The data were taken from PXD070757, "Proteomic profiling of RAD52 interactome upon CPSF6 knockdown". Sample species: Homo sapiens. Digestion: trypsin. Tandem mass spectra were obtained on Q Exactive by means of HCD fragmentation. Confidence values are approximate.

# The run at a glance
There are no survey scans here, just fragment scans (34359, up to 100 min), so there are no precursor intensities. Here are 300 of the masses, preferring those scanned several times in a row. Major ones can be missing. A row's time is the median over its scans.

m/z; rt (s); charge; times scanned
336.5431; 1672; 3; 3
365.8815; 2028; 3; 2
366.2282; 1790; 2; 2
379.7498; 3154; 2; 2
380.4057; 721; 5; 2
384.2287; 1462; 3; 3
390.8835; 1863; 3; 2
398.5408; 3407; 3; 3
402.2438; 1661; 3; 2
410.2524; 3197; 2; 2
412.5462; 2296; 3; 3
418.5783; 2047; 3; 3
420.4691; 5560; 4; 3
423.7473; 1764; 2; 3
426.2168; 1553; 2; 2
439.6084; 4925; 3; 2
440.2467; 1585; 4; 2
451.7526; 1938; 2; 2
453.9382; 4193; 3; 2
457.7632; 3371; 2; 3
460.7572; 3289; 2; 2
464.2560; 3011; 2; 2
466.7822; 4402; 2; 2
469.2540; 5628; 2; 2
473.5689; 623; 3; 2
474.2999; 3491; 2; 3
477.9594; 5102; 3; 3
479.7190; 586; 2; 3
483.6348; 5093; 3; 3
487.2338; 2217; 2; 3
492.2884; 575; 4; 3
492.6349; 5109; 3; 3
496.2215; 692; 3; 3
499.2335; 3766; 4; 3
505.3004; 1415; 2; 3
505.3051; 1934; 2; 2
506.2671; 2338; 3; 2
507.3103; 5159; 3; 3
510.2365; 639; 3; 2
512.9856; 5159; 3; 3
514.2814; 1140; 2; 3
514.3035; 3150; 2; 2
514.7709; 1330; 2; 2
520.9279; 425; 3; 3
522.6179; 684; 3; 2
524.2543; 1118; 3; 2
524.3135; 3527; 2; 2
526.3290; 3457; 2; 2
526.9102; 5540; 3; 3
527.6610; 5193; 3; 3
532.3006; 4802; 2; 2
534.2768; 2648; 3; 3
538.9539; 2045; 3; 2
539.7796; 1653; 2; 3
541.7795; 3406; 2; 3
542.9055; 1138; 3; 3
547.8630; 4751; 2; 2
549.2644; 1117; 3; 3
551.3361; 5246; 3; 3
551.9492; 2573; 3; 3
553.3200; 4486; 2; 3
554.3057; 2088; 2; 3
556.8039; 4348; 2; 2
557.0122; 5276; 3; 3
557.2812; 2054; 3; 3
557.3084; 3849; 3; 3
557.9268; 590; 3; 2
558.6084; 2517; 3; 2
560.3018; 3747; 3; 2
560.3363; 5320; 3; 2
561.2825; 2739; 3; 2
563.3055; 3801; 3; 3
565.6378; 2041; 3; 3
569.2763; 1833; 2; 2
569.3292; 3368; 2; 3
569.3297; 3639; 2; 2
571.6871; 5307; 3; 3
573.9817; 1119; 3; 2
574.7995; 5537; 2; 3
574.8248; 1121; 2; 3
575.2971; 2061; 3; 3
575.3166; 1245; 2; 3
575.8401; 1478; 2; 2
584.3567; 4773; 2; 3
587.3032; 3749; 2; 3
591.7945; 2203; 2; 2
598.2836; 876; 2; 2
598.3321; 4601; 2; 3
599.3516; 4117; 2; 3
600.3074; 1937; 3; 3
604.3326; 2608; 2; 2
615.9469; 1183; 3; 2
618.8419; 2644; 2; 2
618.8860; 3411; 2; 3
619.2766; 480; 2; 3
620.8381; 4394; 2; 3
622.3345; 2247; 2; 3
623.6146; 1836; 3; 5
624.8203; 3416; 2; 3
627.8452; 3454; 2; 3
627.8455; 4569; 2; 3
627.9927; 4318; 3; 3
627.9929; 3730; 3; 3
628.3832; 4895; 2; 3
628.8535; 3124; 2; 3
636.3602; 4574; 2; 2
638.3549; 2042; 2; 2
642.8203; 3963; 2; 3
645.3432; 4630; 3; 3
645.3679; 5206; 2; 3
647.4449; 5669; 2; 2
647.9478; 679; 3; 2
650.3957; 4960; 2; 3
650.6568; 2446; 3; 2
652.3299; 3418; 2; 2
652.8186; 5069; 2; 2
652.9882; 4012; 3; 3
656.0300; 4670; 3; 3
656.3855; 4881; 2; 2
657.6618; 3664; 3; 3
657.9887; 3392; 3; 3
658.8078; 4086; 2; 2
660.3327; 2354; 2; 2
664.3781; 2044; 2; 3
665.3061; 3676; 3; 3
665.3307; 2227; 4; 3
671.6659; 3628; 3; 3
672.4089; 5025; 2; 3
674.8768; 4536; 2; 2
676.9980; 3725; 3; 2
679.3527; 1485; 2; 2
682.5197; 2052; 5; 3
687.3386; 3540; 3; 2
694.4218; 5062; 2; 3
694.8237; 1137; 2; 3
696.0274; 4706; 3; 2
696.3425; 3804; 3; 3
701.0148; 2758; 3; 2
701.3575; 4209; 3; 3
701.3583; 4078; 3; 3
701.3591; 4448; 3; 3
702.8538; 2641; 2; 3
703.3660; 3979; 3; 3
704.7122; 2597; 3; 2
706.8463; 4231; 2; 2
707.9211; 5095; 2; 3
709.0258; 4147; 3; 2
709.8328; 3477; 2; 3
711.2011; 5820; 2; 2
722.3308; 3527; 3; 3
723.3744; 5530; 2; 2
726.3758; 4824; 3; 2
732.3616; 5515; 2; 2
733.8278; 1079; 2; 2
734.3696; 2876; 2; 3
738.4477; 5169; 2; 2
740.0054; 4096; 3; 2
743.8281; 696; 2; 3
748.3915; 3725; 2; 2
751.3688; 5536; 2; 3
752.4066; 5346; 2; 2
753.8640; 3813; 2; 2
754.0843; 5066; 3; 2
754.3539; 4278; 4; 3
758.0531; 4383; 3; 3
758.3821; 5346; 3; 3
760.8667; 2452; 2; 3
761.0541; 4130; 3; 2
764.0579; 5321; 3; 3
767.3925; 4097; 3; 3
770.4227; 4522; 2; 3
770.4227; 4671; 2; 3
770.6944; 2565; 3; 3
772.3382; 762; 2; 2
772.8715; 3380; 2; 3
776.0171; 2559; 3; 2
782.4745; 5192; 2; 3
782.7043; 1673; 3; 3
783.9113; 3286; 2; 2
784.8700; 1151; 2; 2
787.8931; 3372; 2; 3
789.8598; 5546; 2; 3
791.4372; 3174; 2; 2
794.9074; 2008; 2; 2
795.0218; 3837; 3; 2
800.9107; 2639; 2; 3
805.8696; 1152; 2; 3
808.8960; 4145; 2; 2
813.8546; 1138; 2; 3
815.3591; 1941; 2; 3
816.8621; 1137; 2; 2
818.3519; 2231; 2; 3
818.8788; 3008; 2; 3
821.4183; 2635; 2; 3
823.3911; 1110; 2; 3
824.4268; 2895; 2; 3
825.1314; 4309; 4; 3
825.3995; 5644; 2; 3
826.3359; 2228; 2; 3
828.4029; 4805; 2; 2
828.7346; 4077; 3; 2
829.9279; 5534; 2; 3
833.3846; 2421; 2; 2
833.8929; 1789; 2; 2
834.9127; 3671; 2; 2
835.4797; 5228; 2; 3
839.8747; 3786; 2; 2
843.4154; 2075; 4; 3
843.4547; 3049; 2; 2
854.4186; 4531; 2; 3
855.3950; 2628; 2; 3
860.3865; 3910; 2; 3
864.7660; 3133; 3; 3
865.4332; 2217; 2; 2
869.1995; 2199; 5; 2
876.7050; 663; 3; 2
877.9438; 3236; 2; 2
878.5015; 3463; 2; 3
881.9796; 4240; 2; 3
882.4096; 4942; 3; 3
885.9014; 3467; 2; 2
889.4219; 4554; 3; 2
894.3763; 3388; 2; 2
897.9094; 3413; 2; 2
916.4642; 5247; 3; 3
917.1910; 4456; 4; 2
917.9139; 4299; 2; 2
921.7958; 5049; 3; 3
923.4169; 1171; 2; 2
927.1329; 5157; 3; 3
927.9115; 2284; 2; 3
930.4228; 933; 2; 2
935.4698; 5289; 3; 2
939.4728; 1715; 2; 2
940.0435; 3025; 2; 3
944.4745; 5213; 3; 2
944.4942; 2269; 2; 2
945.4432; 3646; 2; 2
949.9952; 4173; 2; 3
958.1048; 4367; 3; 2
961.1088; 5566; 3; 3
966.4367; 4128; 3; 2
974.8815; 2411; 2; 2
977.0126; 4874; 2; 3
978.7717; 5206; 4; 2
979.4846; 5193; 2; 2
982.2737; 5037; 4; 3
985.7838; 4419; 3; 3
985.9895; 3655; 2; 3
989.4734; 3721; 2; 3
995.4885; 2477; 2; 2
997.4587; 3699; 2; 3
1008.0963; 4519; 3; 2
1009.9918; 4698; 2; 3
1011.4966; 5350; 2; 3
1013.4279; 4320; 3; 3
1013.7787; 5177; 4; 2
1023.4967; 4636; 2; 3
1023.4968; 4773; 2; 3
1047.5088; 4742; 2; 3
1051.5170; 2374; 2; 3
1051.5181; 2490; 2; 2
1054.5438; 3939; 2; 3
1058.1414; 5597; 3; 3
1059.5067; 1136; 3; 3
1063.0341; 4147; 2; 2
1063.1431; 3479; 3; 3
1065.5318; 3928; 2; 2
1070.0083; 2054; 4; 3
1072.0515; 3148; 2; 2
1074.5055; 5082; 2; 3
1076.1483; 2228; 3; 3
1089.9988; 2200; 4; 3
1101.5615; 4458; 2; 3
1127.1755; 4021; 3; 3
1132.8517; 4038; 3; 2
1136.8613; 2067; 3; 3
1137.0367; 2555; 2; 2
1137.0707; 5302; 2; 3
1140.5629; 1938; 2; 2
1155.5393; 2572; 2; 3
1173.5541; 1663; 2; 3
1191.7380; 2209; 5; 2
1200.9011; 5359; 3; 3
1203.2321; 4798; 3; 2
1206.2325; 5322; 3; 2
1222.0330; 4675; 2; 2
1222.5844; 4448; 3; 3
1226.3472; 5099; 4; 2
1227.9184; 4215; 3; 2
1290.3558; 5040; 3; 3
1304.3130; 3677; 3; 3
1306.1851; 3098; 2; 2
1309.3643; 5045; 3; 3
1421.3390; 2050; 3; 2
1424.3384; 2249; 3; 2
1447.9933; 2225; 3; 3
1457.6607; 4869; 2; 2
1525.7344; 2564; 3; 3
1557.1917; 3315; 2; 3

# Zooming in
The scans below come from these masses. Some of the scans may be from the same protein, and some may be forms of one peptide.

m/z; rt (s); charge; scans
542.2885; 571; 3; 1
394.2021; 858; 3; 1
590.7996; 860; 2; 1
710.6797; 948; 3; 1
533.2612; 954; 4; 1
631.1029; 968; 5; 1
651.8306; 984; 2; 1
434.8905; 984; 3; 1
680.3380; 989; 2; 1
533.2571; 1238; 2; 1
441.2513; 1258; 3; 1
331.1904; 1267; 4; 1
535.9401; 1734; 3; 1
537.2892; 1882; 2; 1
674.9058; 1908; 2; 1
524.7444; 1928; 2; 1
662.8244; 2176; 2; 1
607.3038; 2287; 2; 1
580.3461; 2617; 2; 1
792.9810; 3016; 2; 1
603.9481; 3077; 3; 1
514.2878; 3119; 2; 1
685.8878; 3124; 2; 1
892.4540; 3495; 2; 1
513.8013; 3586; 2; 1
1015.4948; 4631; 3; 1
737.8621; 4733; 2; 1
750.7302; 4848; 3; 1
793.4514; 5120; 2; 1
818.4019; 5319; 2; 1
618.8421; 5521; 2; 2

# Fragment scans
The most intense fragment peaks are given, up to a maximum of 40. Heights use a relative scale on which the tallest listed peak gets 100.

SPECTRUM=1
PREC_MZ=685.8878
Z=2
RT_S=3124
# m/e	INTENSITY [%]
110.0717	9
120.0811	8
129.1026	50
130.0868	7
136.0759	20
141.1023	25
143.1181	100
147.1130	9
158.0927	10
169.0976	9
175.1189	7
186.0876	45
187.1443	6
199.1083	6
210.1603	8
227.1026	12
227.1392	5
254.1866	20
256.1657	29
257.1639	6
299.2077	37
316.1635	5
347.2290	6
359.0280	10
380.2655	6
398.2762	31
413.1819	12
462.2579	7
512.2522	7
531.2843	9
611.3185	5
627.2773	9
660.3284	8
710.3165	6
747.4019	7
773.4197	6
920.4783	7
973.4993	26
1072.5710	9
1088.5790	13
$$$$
Assignments: 147.1130 = y1 | 347.2290 = y3 | 462.2579 = y4 | 747.4019 = y6 | 973.4993 = y8 | 1072.5710 = y9 | 299.2077 = b2 | 398.2762 = b3 | 129.1026 = y1-18 | 130.0868 = y1-17 | 380.2655 = b3-18 | 143.1181 = a1 | 413.1819 = internal PEW | 512.2522 = internal VPEW | 627.2773 = internal PEWVD
Peptide call: [Carbamidomethyl]-LKVPEWVDTVK (toss-up, 55%) or LK[Carbamidomethyl]VPEWVDTVK (long shot, 15%)
The peaks do not settle the modification site.
Protein: Small ribosomal subunit protein eS19 (RPS19, P39019), if the peptide is right

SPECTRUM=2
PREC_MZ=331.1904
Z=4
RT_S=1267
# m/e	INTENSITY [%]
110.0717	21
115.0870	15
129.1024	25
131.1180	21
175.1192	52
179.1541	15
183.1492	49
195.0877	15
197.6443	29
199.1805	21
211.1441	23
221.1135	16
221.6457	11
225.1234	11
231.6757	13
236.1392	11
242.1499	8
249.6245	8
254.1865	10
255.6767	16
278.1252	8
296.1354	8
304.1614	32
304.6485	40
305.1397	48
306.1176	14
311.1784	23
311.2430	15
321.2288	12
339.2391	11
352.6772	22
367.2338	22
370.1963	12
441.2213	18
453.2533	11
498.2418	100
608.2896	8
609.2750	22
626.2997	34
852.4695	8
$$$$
Assignments: 175.1192 = y1 | 304.1614 = y2 | 441.2213 = y3 | 221.1135 = y3(2+) | 498.2418 = y4 | 249.6245 = y4(2+) | 626.2997 = y5 | 370.1963 = y6(2+) | 852.4695 = y7 | 608.2896 = y5-18 | 609.2750 = y5-17 | 304.6485 = y5-18(2+) | 305.1397 = y5-17(2+) | 453.2533 = b4-17 | 183.1492 = internal PI-28 | 195.0877 = internal GH | 211.1441 = internal PI | 242.1499 = internal LQ | 339.2391 = internal KPI | 110.0717 = H immonium
Peptide call: MKPILLQGHER (near certain, 99%)
Protein: Eukaryotic translation initiation factor 3 subunit I (EIF3I, Q13347)

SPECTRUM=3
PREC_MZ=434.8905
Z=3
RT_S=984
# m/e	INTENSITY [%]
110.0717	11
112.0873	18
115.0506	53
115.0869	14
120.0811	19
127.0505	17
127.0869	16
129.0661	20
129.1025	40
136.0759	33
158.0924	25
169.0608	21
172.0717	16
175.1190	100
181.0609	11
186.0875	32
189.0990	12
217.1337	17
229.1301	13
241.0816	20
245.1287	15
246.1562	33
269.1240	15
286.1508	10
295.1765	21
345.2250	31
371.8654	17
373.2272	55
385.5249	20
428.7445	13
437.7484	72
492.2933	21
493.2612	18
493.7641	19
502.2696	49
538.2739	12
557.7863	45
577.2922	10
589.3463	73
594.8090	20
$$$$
Assignments: 175.1190 = y1 | 246.1562 = y2 | 345.2250 = y3 | 492.2933 = y4 | 589.3463 = y5 | 295.1765 = y5(2+) | 373.2272 = y6(2+) | 437.7484 = y7(2+) | 502.2696 = y8(2+) | 594.8090 = y10(2+) | 115.0506 = b2 | 172.0717 = b3 | 158.0924 = y1-17 | 229.1301 = y2-17 | 428.7445 = y7-18(2+) | 493.2612 = y8-18(2+) | 557.7863 = y9-17(2+) | 186.0875 = internal GQ | 217.1337 = internal PF-28 | 245.1287 = internal PF | 286.1508 = internal ER | 112.0873 = R-17 immonium | 120.0811 = F immonium | 493.7641 = y8-18(2+)+i
Peptide call: GGGQEERPFVAR (near certain, 99%)
Protein: Ketosamine-3-kinase (FN3KRP, Q9HA64)

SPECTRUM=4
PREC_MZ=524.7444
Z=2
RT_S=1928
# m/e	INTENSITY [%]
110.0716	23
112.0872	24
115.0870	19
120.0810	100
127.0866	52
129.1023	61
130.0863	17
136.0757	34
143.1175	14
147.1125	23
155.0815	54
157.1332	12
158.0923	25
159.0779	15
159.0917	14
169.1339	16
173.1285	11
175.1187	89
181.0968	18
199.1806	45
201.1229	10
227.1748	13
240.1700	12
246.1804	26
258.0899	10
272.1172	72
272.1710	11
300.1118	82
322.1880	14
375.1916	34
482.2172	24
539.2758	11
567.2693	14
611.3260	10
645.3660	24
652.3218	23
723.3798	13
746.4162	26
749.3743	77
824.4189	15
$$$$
Assignments: 175.1187 = y1 | 322.1880 = y2 | 482.2172 = y3 | 652.3218 = y5 | 749.3743 = y6 | 375.1916 = y6(2+) | 300.1118 = b2 | 567.2693 = b5 | 158.0923 = y1-17 | 272.1172 = a2 | 539.2758 = a5 | 127.0866 = internal PG-28 | 155.0815 = internal PG | 112.0872 = R-17 immonium | 120.0810 = F immonium
Peptide call: C[Pyro-carbamidomethyl]RPGIC[Carbamidomethyl]FR (likely, 75%)
Protein: 3'-5' RNA helicase YTHDC2 (YTHDC2, Q9H6S0), if the peptide is right

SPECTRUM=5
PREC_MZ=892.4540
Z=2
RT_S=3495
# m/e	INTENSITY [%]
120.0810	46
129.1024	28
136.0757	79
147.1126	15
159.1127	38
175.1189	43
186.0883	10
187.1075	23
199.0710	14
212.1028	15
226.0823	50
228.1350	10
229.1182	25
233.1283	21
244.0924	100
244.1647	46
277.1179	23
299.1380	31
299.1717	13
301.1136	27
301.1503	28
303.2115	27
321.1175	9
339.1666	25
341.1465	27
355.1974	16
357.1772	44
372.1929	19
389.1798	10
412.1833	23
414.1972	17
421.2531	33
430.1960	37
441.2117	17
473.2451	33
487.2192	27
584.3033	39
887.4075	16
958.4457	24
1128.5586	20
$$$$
Assignments: 147.1126 = y1 | 244.1647 = y2 | 584.3033 = y5 | 887.4075 = y8 | 958.4457 = y9 | 1128.5586 = y11 | 187.1075 = b2 | 301.1503 = b3 | 430.1960 = b4 | 129.1024 = y1-18 | 355.1974 = y3-18 | 412.1833 = b4-18 | 159.1127 = a2 | 339.1666 = internal NEI-18 | 341.1465 = internal PNE | 357.1772 = internal NEI
Peptide call: SVNEILGLAESSPNEPK (near certain, 99%)
Protein: Caspase activity and apoptosis inhibitor 1 (CAAP1, Q9H8G2)

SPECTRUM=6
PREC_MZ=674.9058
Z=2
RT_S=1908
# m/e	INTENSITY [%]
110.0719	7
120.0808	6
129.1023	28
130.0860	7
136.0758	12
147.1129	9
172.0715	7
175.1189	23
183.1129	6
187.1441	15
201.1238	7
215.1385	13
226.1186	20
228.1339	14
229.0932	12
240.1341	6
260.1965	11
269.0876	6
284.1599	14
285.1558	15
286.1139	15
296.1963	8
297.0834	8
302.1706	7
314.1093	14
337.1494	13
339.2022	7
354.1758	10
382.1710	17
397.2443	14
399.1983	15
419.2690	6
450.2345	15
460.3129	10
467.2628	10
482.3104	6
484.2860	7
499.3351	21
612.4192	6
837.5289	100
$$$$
Assignments: 175.1189 = y1 | 499.3351 = y4 | 612.4192 = y5 | 837.5289 = y7 | 419.2690 = y7(2+) | 228.1339 = b2 | 399.1983 = b4 | 482.3104 = y4-17 | 382.1710 = b4-17 | 285.1558 = internal NGI | 286.1139 = internal NNG | 339.2022 = internal IPQ
Peptide call: LNNGIPQIPVKR (near certain, 99%)
Protein: 3'-5' RNA helicase YTHDC2 (YTHDC2, Q9H6S0)

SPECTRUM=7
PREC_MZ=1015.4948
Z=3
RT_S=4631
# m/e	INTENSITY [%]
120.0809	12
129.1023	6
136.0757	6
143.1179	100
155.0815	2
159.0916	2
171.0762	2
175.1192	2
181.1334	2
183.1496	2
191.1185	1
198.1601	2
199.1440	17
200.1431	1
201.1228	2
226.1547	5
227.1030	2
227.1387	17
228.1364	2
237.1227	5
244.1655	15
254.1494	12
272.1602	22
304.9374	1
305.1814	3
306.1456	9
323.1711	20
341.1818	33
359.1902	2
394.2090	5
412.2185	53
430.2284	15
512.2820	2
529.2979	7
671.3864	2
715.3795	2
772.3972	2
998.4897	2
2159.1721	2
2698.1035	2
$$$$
Assignments: 305.1814 = y3 | 412.2185 = y7(2+) | 272.1602 = b2 | 359.1902 = b3 | 430.2284 = b4 | 529.2979 = b5 | 715.3795 = b6 | 772.3972 = b7 | 129.1023 = y1-18 | 201.1228 = y2-17 | 254.1494 = b2-18 | 341.1818 = b3-18 | 143.1179 = a1 | 244.1655 = a2 | 155.0815 = internal GP | 136.0757 = Y immonium | 159.0916 = W immonium
Peptide call: [Carbamidomethyl]-ITSAVWGPLGEC[Carbamidomethyl]IIAGHESGELNQYSAK (toss-up, 40%)
Protein: Eukaryotic translation initiation factor 3 subunit I (EIF3I, Q13347), if the peptide is right

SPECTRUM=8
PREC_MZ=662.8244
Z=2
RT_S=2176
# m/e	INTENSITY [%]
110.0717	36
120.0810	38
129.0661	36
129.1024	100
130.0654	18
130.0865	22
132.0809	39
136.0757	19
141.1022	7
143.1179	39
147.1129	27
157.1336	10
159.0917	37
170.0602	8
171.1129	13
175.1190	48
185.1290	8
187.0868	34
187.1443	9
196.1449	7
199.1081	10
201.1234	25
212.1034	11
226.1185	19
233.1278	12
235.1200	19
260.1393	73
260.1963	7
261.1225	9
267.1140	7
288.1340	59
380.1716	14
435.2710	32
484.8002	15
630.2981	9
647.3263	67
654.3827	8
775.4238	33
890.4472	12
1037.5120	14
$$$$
Assignments: 175.1190 = y1 | 647.3263 = y5 | 775.4238 = y6 | 890.4472 = y7 | 1037.5120 = y8 | 288.1340 = b2 | 630.2981 = y5-17 | 260.1393 = a2 | 120.0810 = F immonium | 159.0917 = W immonium
Peptide call: TWFDKPNFNR (near certain, 99%)
Protein: RNA-binding protein 26 (RBM26, Q5T8P6)

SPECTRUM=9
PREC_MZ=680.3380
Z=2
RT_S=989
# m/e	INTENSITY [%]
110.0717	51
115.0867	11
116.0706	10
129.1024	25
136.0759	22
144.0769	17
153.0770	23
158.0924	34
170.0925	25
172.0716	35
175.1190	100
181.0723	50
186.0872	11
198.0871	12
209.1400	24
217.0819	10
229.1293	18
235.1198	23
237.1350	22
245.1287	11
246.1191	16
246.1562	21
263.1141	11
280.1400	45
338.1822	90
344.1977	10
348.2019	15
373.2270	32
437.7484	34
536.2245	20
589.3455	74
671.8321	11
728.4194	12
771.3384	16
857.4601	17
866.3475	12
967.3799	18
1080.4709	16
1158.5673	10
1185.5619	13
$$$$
Assignments: 175.1190 = y1 | 246.1562 = y2 | 589.3455 = y5 | 373.2270 = y6(2+) | 437.7484 = y7(2+) | 172.0716 = b2 | 771.3384 = b7 | 1185.5619 = b11 | 158.0924 = y1-17 | 229.1293 = y2-17 | 728.4194 = y6-17 | 857.4601 = y7-17 | 144.0769 = a2 | 671.8321 = precursor-17(2+) | 186.0872 = internal GQ | 245.1287 = internal PF | 344.1977 = internal PFV
Peptide call: [Carbamidomethyl]-GGGQEERPFVAR (long shot, 35%)
Protein: Ketosamine-3-kinase (FN3KRP, Q9HA64), if the peptide is right

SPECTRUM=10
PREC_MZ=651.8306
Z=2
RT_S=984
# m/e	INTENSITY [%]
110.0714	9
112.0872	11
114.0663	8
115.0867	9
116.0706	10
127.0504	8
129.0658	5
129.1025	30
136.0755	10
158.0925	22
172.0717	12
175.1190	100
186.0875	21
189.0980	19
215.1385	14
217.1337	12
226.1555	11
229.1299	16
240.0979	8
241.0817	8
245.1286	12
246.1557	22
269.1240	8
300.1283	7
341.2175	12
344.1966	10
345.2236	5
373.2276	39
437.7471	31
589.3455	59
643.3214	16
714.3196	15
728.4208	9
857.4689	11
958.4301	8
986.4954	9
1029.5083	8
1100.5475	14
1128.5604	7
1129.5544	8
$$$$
The same neutral mass as scan 3, at another charge and at about the same time. Recurring here: that scan's b3, y1, y2, y3, y5, y6(2+) and y7(2+).
Assignments: 175.1190 = y1 | 246.1557 = y2 | 345.2236 = y3 | 589.3455 = y5 | 373.2276 = y6(2+) | 437.7471 = y7(2+) | 172.0717 = b3 | 300.1283 = b4 | 714.3196 = b7 | 958.4301 = b9 | 158.0925 = y1-17 | 229.1299 = y2-17 | 728.4208 = y6-17 | 857.4689 = y7-17 | 986.4954 = y8-17 | 643.3214 = precursor-17(2+) | 186.0875 = internal GQ | 217.1337 = internal PF-28 | 245.1286 = internal PF | 344.1966 = internal PFV | 112.0872 = R-17 immonium
Peptide call: GGGQEERPFVAR (near certain, 99%)
Protein: Ketosamine-3-kinase (FN3KRP, Q9HA64)

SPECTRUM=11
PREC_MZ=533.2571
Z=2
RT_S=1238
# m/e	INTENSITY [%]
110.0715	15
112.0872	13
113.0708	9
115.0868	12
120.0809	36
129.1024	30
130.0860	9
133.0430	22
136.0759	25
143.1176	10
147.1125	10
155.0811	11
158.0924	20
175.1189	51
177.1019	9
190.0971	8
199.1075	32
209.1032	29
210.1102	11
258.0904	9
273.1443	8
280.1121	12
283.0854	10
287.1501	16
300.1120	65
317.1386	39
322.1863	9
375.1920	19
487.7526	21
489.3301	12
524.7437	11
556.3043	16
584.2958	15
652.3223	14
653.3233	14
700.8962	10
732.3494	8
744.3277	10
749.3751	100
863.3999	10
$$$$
Assignments: 175.1189 = y1 | 322.1863 = y2 | 652.3223 = y5 | 749.3751 = y6 | 375.1920 = y6(2+) | 317.1386 = b2 | 584.2958 = b5 | 744.3277 = b6 | 158.0924 = y1-17 | 732.3494 = y6-17 | 300.1120 = b2-17 | 133.0430 = a1 | 556.3043 = a5 | 524.7437 = precursor-17(2+) | 155.0811 = internal PG | 112.0872 = R-17 immonium | 120.0809 = F immonium
Peptide call: C[Carbamidomethyl]RPGIC[Carbamidomethyl]FR (near certain, 99%)
Protein: 3'-5' RNA helicase YTHDC2 (YTHDC2, Q9H6S0)

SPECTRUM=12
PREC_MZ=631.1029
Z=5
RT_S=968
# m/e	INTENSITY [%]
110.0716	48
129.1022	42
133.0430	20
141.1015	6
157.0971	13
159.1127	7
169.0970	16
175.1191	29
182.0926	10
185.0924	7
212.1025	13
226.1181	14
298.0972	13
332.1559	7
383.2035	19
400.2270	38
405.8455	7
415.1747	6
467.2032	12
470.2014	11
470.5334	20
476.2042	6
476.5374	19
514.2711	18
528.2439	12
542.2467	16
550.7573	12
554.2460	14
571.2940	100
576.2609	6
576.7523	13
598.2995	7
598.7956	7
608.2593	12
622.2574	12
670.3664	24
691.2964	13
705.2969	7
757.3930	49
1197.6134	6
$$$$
Assignments: 175.1191 = y1 | 400.2270 = y3 | 514.2711 = y4 | 571.2940 = y5 | 670.3664 = y6 | 757.3930 = y7 | 1197.6134 = y11 | 550.7573 = b10(2+) | 383.2035 = y3-17 | 182.0926 = b2-18 | 467.2032 = b4-17 | 554.2460 = b5-17 | 691.2964 = b6-17 | 542.2467 = b10-17(2+) | 622.2574 = b11-17(2+) | 129.1022 = internal VG-28 | 141.1015 = internal PA-28 | 157.0971 = internal VG | 169.0970 = internal PA | 185.0924 = internal PS | 212.1025 = internal PN | 226.1181 = internal PQ | 298.0972 = internal HC[Carbamidomethyl] | 528.2439 = internal PNTQS | 110.0716 = H immonium | 133.0430 = C(cam) immonium
Peptide call: QAFHSHPGTHC[Carbamidomethyl]PSPAVKDPNTQSVGNPQR (very likely, 90%)
Protein: GTPase Era, mitochondrial (ERAL1, O75616)

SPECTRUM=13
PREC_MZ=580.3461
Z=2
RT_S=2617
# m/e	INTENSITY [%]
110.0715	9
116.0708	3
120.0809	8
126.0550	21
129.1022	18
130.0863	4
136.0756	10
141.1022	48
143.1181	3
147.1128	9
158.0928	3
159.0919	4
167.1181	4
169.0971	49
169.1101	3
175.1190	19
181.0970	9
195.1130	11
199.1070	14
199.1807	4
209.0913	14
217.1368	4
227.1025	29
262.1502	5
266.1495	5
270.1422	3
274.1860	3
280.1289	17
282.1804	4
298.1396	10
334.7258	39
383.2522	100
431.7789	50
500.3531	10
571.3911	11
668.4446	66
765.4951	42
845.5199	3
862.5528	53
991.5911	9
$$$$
Assignments: 175.1190 = y1 | 274.1860 = y2 | 500.3531 = y4 | 571.3911 = y5 | 668.4446 = y6 | 334.7258 = y6(2+) | 765.4951 = y7 | 383.2522 = y7(2+) | 862.5528 = y8 | 431.7789 = y8(2+) | 991.5911 = y9 | 169.0971 = b2 | 298.1396 = b3 | 158.0928 = y1-17 | 845.5199 = y8-17 | 280.1289 = b3-18 | 141.1022 = a2 | 270.1422 = a3 | 167.1181 = internal PP-28 | 195.1130 = internal PP | 199.1070 = internal PE-28 | 209.0913 = internal PE-18 | 227.1025 = internal PE | 266.1495 = internal PPA | 282.1804 = internal PAL
Peptide call: APEPPPALIVR (near certain, 99%)
Protein: 3'-5' RNA helicase YTHDC2 (YTHDC2, Q9H6S0)

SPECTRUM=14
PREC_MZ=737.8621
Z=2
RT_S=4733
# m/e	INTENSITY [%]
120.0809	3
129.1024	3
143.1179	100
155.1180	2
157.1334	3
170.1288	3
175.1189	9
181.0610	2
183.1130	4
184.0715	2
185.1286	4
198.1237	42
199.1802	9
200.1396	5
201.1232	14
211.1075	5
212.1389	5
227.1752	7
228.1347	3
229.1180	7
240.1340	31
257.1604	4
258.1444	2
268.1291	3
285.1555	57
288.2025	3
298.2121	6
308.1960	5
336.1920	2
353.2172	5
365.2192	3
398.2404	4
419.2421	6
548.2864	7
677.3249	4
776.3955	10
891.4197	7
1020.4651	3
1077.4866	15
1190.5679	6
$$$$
Assignments: 175.1189 = y1 | 1077.4866 = y9 | 1190.5679 = y10 | 285.1555 = b3 | 398.2404 = b4 | 268.1291 = b3-17 | 143.1179 = a2 | 257.1604 = a3 | 200.1396 = internal NL-28 | 228.1347 = internal NL
Peptide call: VANLEANNNGRM[Oxidation]R (very likely, 90%)
Protein: Receptor-type tyrosine-protein phosphatase beta (PTPRB, P23467)

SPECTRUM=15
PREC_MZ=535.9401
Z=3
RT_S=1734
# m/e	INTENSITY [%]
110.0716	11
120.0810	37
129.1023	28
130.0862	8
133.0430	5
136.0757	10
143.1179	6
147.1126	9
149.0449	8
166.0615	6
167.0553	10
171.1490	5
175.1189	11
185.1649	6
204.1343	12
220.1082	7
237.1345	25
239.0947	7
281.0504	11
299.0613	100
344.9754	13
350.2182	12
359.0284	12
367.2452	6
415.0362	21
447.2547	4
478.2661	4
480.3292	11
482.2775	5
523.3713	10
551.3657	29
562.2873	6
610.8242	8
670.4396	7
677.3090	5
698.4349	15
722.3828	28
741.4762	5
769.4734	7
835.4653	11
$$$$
Assignments: 147.1126 = y1 | 204.1343 = y2 | 447.2547 = y4 | 562.2873 = y5 | 677.3090 = y6 | 367.2452 = b3 | 480.3292 = b4 | 551.3657 = b5 | 698.4349 = b6 | 769.4734 = b7 | 129.1023 = y1-18 | 130.0862 = y1-17 | 237.1345 = b2-17 | 350.2182 = b3-17 | 175.1189 = b3-18(2+) | 523.3713 = a5 | 670.4396 = a6 | 741.4762 = a7 | 120.0810 = F immonium | 133.0430 = C(cam) immonium
Peptide call: RPLLAFAC[Carbamidomethyl]DDKDGK (near certain, 99%)
Protein: THO complex subunit 3 (THOC3, Q96J01)

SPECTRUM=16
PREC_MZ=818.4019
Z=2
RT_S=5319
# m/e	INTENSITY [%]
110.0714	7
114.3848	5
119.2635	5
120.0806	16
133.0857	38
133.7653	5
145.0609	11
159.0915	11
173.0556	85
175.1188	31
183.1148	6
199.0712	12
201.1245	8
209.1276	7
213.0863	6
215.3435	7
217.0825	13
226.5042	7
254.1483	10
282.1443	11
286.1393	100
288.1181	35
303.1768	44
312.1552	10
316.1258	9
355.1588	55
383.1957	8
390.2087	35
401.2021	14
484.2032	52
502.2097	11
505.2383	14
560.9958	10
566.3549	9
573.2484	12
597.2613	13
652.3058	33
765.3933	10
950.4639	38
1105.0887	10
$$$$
Assignments: 175.1188 = y1 | 303.1768 = y2 | 390.2087 = y3 | 505.2383 = y4 | 652.3058 = y5 | 765.3933 = y6 | 950.4639 = y8 | 173.0556 = b1 | 286.1393 = b2 | 502.2097 = b4 | 573.2484 = b5 | 355.1588 = b3-18 | 484.2032 = b4-18 | 145.0609 = a1 | 199.0712 = internal SE-18 | 201.1245 = internal LS | 217.0825 = internal SE | 288.1181 = internal SEA | 401.2021 = internal LSEA | 120.0806 = F immonium
Peptide call: [Carbamyl]-ELSEALGQIFDSQR (very likely, 90%)
Protein: Galectin-3-binding protein (LGALS3BP, Q08380)

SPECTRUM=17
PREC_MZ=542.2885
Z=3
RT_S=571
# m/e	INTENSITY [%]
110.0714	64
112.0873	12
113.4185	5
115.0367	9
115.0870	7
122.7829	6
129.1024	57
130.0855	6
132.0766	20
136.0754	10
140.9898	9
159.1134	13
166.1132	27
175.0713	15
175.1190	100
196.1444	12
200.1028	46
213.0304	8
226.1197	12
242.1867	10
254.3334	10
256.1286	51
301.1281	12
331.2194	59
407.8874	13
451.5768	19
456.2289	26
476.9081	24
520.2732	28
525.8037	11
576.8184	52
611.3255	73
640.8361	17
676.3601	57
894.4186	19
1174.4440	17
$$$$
Assignments: 175.1190 = y1 | 331.2194 = y2 | 166.1132 = y2(2+) | 456.2289 = y8(2+) | 520.2732 = y9(2+) | 576.8184 = y10(2+) | 640.8361 = y11(2+) | 676.3601 = y12(2+) | 175.0713 = b2 | 894.4186 = y8-17 | 256.1286 = b3-18 | 200.1028 = internal AQ | 242.1867 = internal IK | 110.0714 = H immonium | 112.0873 = R-17 immonium
Peptide call: SSVAQIKPSSGHDRR (near certain, 99%)
Protein: Pre-mRNA-splicing factor CWC22 homolog (CWC22, Q9HCG8)

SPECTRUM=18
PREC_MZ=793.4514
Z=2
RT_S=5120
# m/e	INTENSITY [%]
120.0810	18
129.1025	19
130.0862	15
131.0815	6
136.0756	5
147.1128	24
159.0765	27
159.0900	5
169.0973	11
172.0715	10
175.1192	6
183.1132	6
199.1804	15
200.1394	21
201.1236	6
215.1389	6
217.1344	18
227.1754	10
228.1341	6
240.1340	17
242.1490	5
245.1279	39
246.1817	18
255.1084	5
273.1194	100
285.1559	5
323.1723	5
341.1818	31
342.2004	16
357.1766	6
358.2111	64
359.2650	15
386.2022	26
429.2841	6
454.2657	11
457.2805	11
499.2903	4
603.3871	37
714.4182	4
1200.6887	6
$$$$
Assignments: 147.1128 = y1 | 246.1817 = y2 | 359.2650 = y3 | 603.3871 = y5 | 1200.6887 = y10 | 714.4182 = y12(2+) | 159.0765 = b2 | 273.1194 = b3 | 386.2022 = b4 | 499.2903 = b5 | 129.1025 = y1-18 | 130.0862 = y1-17 | 255.1084 = b3-18 | 131.0815 = a2 | 245.1279 = a3 | 358.2111 = a4 | 172.0715 = internal GN | 199.1804 = internal IL-28 | 200.1394 = internal NI-28 | 227.1754 = internal IL | 228.1341 = internal NI | 242.1490 = internal LQ | 285.1559 = internal GNI | 357.1766 = internal LQD | 457.2805 = internal PFLV | 120.0810 = F immonium
Peptide call: TGNILQDLQPFLVK (near certain, 99%)
Protein: Bifunctional 3'-5' exonuclease/ATP-dependent helicase WRN (WRN, Q14191)

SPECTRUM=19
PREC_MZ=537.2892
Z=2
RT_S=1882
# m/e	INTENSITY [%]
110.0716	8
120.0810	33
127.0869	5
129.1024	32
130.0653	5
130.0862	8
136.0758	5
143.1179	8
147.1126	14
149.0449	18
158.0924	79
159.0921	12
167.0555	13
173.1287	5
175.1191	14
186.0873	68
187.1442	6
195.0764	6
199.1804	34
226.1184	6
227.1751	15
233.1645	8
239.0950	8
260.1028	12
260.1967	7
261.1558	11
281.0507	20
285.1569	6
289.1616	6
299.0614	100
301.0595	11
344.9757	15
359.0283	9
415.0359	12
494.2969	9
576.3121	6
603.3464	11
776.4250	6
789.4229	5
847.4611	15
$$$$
Assignments: 147.1126 = y1 | 261.1558 = y2 | 603.3464 = y6 | 789.4229 = y7 | 186.0873 = b2 | 285.1569 = b3 | 129.1024 = y1-18 | 130.0862 = y1-17 | 158.0924 = a2 | 159.0921 = W immonium
Peptide call: [Carbamidomethyl]-GAVWGATLNK (likely, 70%)
Protein: Serine-threonine kinase receptor-associated protein (STRAP, Q9Y3F4), if the peptide is right

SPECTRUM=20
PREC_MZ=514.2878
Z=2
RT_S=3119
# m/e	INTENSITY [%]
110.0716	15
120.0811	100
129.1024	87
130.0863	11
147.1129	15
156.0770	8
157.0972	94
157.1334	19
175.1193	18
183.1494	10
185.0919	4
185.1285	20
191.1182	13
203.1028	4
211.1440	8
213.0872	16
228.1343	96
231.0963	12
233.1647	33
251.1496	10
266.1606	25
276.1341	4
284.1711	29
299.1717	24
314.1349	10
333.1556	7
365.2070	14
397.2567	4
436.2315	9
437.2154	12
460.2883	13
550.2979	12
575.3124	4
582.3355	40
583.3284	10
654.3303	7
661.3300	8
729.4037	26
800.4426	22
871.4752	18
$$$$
Assignments: 147.1129 = y1 | 284.1711 = y2 | 397.2567 = y3 | 582.3355 = y5 | 729.4037 = y6 | 365.2070 = y6(2+) | 800.4426 = y7 | 871.4752 = y8 | 157.0972 = b1 | 228.1343 = b2 | 299.1717 = b3 | 130.0863 = y1-17 | 266.1606 = y2-18 | 129.1024 = a1 | 251.1496 = internal LH | 276.1341 = internal AFG | 333.1556 = internal FGQ | 436.2315 = internal GQLH | 110.0716 = H immonium | 120.0811 = F immonium
Peptide call: [Carbamyl]-LAAFGQLHK (very likely, 90%)
Protein: Interleukin enhancer-binding factor 3 (ILF3, Q12906)

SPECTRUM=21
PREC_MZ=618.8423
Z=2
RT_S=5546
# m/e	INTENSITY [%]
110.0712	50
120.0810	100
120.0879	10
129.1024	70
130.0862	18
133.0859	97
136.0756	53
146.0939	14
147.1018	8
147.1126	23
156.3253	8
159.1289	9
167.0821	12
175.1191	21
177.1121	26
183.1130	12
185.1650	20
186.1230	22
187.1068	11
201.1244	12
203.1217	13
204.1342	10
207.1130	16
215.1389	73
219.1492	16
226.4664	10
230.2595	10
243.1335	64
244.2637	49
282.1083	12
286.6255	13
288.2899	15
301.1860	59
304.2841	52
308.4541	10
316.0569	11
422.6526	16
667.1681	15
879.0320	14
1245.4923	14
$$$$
Assignments: no ion series assigned
Peptide call: no reliable match

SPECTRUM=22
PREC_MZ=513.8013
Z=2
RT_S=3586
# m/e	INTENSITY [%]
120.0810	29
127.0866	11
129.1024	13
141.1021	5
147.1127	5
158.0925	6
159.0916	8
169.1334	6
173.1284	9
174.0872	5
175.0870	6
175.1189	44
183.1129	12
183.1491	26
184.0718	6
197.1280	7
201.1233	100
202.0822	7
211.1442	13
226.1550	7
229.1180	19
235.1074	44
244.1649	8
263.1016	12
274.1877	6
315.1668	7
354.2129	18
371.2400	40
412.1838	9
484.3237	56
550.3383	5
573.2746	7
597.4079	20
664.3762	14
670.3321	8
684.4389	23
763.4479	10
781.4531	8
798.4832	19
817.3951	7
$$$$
Assignments: 175.1189 = y1 | 274.1877 = y2 | 371.2400 = y3 | 484.3237 = y4 | 597.4079 = y5 | 684.4389 = y6 | 798.4832 = y7 | 229.1180 = b2 | 158.0925 = y1-17 | 354.2129 = y3-17 | 781.4531 = y7-17 | 412.1838 = b4-18 | 201.1233 = a2 | 315.1668 = a3 | 169.1334 = internal PV-28 | 174.0872 = internal NS-28 | 183.1491 = internal LP-28 | 184.0718 = internal NS-18 | 197.1280 = internal PV | 202.0822 = internal NS | 211.1442 = internal LP
Peptide call: DLNSILPVR (near certain, 99%)
Protein: Poly(A) RNA polymerase GLD2 (TENT2, Q6PIY7)

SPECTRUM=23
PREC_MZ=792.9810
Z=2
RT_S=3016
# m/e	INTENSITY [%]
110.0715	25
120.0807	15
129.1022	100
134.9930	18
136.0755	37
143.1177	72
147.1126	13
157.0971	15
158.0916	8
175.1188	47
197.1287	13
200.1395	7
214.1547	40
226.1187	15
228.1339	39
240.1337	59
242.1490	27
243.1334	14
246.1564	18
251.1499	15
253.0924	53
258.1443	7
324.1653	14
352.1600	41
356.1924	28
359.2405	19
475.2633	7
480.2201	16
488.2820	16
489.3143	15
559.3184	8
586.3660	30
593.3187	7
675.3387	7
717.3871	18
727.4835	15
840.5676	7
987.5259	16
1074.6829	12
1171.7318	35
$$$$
Assignments: 175.1188 = y1 | 246.1564 = y2 | 359.2405 = y3 | 727.4835 = y7 | 840.5676 = y8 | 489.3143 = y9(2+) | 1074.6829 = y10 | 1171.7318 = y11 | 586.3660 = y11(2+) | 157.0971 = b2 | 158.0916 = y1-17 | 129.1022 = a2 | 258.1443 = a3 | 110.0715 = H immonium
Peptide call: GVEKPPHLAALILAR (near certain, 99%)
Protein: N-acylneuraminate cytidylyltransferase (CMAS, Q8NFW8)

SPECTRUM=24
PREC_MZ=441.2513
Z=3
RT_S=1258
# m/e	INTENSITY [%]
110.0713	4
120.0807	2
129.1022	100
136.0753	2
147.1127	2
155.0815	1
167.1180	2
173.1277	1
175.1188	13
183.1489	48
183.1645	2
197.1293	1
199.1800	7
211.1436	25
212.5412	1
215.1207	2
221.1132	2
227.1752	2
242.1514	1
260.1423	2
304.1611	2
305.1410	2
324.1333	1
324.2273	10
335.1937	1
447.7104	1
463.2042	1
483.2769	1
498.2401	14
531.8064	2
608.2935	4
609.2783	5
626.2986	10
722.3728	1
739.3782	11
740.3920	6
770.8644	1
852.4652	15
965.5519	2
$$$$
Same neutral mass as scan 2, in a different charge state and at about the same time. Recurring here: scan 2's y1, y2, y3(2+), y4, y5 and y7.
Assignments: 175.1188 = y1 | 304.1611 = y2 | 221.1132 = y3(2+) | 498.2401 = y4 | 626.2986 = y5 | 739.3782 = y6 | 852.4652 = y7 | 965.5519 = y8 | 483.2769 = y8(2+) | 531.8064 = y9(2+) | 260.1423 = b2 | 608.2935 = y5-18 | 609.2783 = y5-17 | 305.1410 = y5-17(2+) | 324.2273 = internal PIL | 110.0713 = H immonium
Peptide call: MKPILLQGHER (near certain, 99%)
Protein: Eukaryotic translation initiation factor 3 subunit I (EIF3I, Q13347)

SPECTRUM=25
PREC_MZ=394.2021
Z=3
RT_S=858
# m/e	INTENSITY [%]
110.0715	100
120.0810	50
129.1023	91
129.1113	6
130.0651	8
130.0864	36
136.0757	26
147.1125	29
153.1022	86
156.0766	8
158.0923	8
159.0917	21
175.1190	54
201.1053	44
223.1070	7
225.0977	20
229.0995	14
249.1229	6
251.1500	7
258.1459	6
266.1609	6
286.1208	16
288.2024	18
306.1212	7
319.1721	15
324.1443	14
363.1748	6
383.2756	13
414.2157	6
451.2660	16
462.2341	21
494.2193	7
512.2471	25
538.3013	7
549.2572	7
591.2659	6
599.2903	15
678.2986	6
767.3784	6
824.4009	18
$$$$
Assignments: 147.1125 = y1 | 462.2341 = y3 | 599.2903 = y4 | 767.3784 = y6 | 824.4009 = y7 | 414.2157 = b4 | 129.1023 = y1-18 | 130.0864 = y1-17 | 258.1459 = y2-18 | 223.1070 = y3-17(2+) | 286.1208 = internal PMG | 363.1748 = internal GPAH | 591.2659 = internal PMGPAH | 110.0715 = H immonium | 159.0917 = W immonium
Peptide call: KPMGPAHWEK (near certain, 99%)
Protein: Protein FAM98A (FAM98A, Q8NCA5)

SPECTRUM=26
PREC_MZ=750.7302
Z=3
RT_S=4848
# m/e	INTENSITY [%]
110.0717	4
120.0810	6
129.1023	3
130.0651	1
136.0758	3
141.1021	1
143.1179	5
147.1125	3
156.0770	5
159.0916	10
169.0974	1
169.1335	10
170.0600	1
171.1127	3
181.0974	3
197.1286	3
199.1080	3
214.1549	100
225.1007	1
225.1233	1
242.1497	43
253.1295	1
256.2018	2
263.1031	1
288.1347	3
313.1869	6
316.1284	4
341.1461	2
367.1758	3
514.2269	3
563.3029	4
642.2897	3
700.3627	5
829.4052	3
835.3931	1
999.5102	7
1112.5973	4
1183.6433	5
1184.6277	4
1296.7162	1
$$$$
Assignments: 147.1125 = y1 | 563.3029 = y5 | 700.3627 = y6 | 829.4052 = y7 | 999.5102 = y9 | 1112.5973 = y10 | 1296.7162 = y12 | 242.1497 = b2 | 313.1869 = b3 | 129.1023 = y1-18 | 214.1549 = a2 | 141.1021 = internal AP-28 | 143.1179 = internal LG-28 | 169.0974 = internal AP | 171.1127 = internal LG | 181.0974 = internal PT-18 | 199.1080 = internal PT | 288.1347 = internal TW | 316.1284 = internal WE | 514.2269 = internal PTWE | 642.2897 = internal PTWEQ | 110.0717 = H immonium | 159.0916 = W immonium
Peptide call: [Carbamidomethyl]-ALAPTWEQLALGLEHSETVK (likely, 70%)
Protein: Thioredoxin domain-containing protein 5 (TXNDC5, Q8NBS9), if the peptide is right

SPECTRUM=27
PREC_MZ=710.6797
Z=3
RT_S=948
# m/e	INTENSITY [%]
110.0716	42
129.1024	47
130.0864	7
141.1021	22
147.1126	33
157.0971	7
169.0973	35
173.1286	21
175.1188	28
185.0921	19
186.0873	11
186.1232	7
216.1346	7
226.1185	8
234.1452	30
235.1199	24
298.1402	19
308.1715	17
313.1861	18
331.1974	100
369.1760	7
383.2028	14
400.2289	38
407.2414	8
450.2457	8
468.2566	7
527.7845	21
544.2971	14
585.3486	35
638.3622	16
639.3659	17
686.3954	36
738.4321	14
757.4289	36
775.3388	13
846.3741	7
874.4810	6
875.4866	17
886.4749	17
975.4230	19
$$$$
Assignments: 175.1188 = y1 | 400.2289 = y3 | 585.3486 = y5 | 686.3954 = y6 | 757.4289 = y7 | 886.4749 = y8 | 527.7845 = y10(2+) | 775.3388 = b6 | 846.3741 = b7 | 975.4230 = b8 | 383.2028 = y3-17 | 173.1286 = a2 | 298.1402 = internal PAE | 369.1760 = internal PAEA
Peptide call: SLC[Carbamidomethyl]REEAETPAEATGKPQR (near certain, 99%)
Protein: Protein KRI1 homolog (KRI1, Q8N9T8)

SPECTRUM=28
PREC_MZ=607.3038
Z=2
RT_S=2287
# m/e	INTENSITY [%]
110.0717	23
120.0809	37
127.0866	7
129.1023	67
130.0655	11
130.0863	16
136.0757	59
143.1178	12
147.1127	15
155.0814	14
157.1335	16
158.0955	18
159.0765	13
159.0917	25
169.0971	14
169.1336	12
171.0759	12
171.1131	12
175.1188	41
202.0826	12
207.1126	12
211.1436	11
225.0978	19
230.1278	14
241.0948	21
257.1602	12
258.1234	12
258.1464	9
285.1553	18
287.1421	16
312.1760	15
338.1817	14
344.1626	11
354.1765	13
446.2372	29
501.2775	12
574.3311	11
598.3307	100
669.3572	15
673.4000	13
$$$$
Assignments: 175.1188 = y1 | 501.2775 = y5 | 598.3307 = y6 | 287.1421 = b2 | 344.1626 = b3 | 285.1553 = internal LGN
Peptide call: [Acetyl]-MLGNSAPGPATR (near certain, 99%)
Protein: Cyclin-A2 (CCNA2, P20248)

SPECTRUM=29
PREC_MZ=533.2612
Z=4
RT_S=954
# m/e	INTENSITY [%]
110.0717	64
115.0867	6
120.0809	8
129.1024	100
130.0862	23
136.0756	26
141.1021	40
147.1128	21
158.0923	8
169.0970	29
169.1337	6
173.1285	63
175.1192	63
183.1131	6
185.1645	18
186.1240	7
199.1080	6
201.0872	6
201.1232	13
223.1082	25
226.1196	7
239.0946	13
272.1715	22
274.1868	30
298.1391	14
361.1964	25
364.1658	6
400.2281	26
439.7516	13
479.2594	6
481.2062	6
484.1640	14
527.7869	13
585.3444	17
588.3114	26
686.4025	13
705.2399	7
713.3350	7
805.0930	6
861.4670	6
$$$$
Same neutral mass as scan 27, in a different charge state and at about the same time. Shared peaks include that scan's y1, y3, y5, y6 and y10(2+).
Assignments: 175.1192 = y1 | 400.2281 = y3 | 585.3444 = y5 | 686.4025 = y6 | 479.2594 = y9(2+) | 527.7869 = y10(2+) | 201.1232 = b2 | 158.0923 = y1-17 | 183.1131 = b2-18 | 173.1285 = a2 | 298.1391 = internal PAE
Peptide call: SLC[Carbamidomethyl]REEAETPAEATGKPQR (very likely, 90%)
Protein: Protein KRI1 homolog (KRI1, Q8N9T8)

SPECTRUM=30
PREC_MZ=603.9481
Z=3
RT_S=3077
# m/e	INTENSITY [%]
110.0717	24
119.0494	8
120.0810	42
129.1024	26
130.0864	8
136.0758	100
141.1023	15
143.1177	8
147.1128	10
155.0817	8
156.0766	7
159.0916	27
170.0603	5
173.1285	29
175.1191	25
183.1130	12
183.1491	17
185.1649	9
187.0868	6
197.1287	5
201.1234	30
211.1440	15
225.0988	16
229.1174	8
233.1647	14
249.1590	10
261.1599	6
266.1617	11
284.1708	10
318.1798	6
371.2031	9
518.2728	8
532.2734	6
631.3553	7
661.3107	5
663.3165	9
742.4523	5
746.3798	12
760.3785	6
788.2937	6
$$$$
Assignments: 147.1128 = y1 | 284.1708 = y2 | 371.2031 = y3 | 518.2728 = y4 | 631.3553 = y5 | 746.3798 = y6 | 129.1024 = y1-18 | 130.0864 = y1-17 | 266.1617 = y2-18 | 110.0717 = H immonium | 120.0810 = F immonium | 136.0758 = Y immonium
Peptide call: [Carbamidomethyl]-KDDEENYLDLFSHK (long shot, 15%) or KD[Carbamidomethyl]DEENYLDLFSHK (long shot, 15%) or KDD[Carbamidomethyl]EENYLDLFSHK (long shot, 15%) or KDDE[Carbamidomethyl]ENYLDLFSHK (long shot, 10%)
The peaks do not settle the modification site.
Protein: KH domain-containing, RNA-binding, signal transduction-associated protein 1 (KHDRBS1, Q07666), if the peptide is right

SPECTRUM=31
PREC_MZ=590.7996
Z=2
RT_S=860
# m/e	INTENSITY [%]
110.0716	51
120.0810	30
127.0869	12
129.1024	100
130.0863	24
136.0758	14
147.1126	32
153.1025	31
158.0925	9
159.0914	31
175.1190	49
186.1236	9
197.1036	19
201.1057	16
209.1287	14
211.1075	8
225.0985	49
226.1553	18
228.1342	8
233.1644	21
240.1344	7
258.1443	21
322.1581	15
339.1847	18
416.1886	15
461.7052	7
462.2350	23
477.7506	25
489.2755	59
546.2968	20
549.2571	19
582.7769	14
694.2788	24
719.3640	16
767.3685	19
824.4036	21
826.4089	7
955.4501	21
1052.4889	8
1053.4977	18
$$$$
The same neutral mass as scan 25, at another charge and at about the same time. The peaks in common include scan 25's y1, y3 and y7.
Assignments: 147.1126 = y1 | 462.2350 = y3 | 824.4036 = y7 | 955.4501 = y8 | 1052.4889 = y9 | 226.1553 = b2 | 719.3640 = b7 | 129.1024 = y1-18 | 130.0863 = y1-17 | 258.1443 = y2-18 | 209.1287 = b2-17 | 339.1847 = b3-18 | 110.0716 = H immonium | 159.0914 = W immonium
Peptide call: KPMGPAHWEK (near certain, 99%)
Protein: Protein FAM98A (FAM98A, Q8NCA5)
Likely also present: GRSDYDGIGSR (2+, m/z 591.78): 175.1190 = y1 | 416.1886 = b4 | 489.2755 = y5 | 694.2788 = b6 | 767.3685 = y7

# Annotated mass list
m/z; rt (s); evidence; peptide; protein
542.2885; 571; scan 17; SSVAQIKPSSGHDRR; CWC22
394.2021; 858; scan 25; KPMGPAHWEK; FAM98A
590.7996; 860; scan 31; KPMGPAHWEK; FAM98A
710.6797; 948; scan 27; SLC[Carbamidomethyl]REEAETPAEATGKPQR; KRI1
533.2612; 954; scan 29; SLC[Carbamidomethyl]REEAETPAEATGKPQR; KRI1
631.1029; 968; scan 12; QAFHSHPGTHC[Carbamidomethyl]PSPAVKDPNTQSVGNPQR; ERAL1
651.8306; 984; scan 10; GGGQEERPFVAR; FN3KRP
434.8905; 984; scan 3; GGGQEERPFVAR; FN3KRP
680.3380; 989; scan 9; [Carbamidomethyl]-GGGQEERPFVAR (only a guess); FN3KRP, if the peptide is right
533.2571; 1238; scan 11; C[Carbamidomethyl]RPGIC[Carbamidomethyl]FR; YTHDC2
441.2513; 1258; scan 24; MKPILLQGHER; EIF3I
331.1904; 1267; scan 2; MKPILLQGHER; EIF3I
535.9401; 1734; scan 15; RPLLAFAC[Carbamidomethyl]DDKDGK; THOC3
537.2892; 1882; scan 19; [Carbamidomethyl]-GAVWGATLNK (uncertain); STRAP, if the peptide is right
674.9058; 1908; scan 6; LNNGIPQIPVKR; YTHDC2
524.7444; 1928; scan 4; C[Pyro-carbamidomethyl]RPGIC[Carbamidomethyl]FR (uncertain); YTHDC2, if the peptide is right
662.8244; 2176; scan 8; TWFDKPNFNR; RBM26
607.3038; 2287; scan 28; [Acetyl]-MLGNSAPGPATR; CCNA2
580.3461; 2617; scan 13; APEPPPALIVR; YTHDC2
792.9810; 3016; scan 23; GVEKPPHLAALILAR; CMAS
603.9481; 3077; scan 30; [Carbamidomethyl]-KDDEENYLDLFSHK (only a guess); KHDRBS1, if the peptide is right
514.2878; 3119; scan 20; [Carbamyl]-LAAFGQLHK; ILF3
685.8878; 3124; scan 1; [Carbamidomethyl]-LKVPEWVDTVK (uncertain); RPS19, if the peptide is right
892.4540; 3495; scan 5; SVNEILGLAESSPNEPK; CAAP1
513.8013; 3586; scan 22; DLNSILPVR; TENT2
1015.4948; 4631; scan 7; [Carbamidomethyl]-ITSAVWGPLGEC[Carbamidomethyl]IIAGHESGELNQYSAK (only a guess); EIF3I, if the peptide is right
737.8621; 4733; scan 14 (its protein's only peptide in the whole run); VANLEANNNGRM[Oxidation]R; PTPRB (rests on one peptide)
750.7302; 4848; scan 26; [Carbamidomethyl]-ALAPTWEQLALGLEHSETVK (uncertain); TXNDC5, if the peptide is right
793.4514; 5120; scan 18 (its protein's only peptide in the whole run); TGNILQDLQPFLVK; WRN (rests on one peptide)
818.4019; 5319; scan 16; [Carbamyl]-ELSEALGQIFDSQR; LGALS3BP
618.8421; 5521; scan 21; not assigned; -

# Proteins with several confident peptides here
- Scans 6, 11 and 13: 3 peptides of 3'-5' RNA helicase YTHDC2 (YTHDC2, Q9H6S0). These scans cover residues 170-181, 743-750 and 797-807 of its 1430 residues. Scan 4 may belong here too.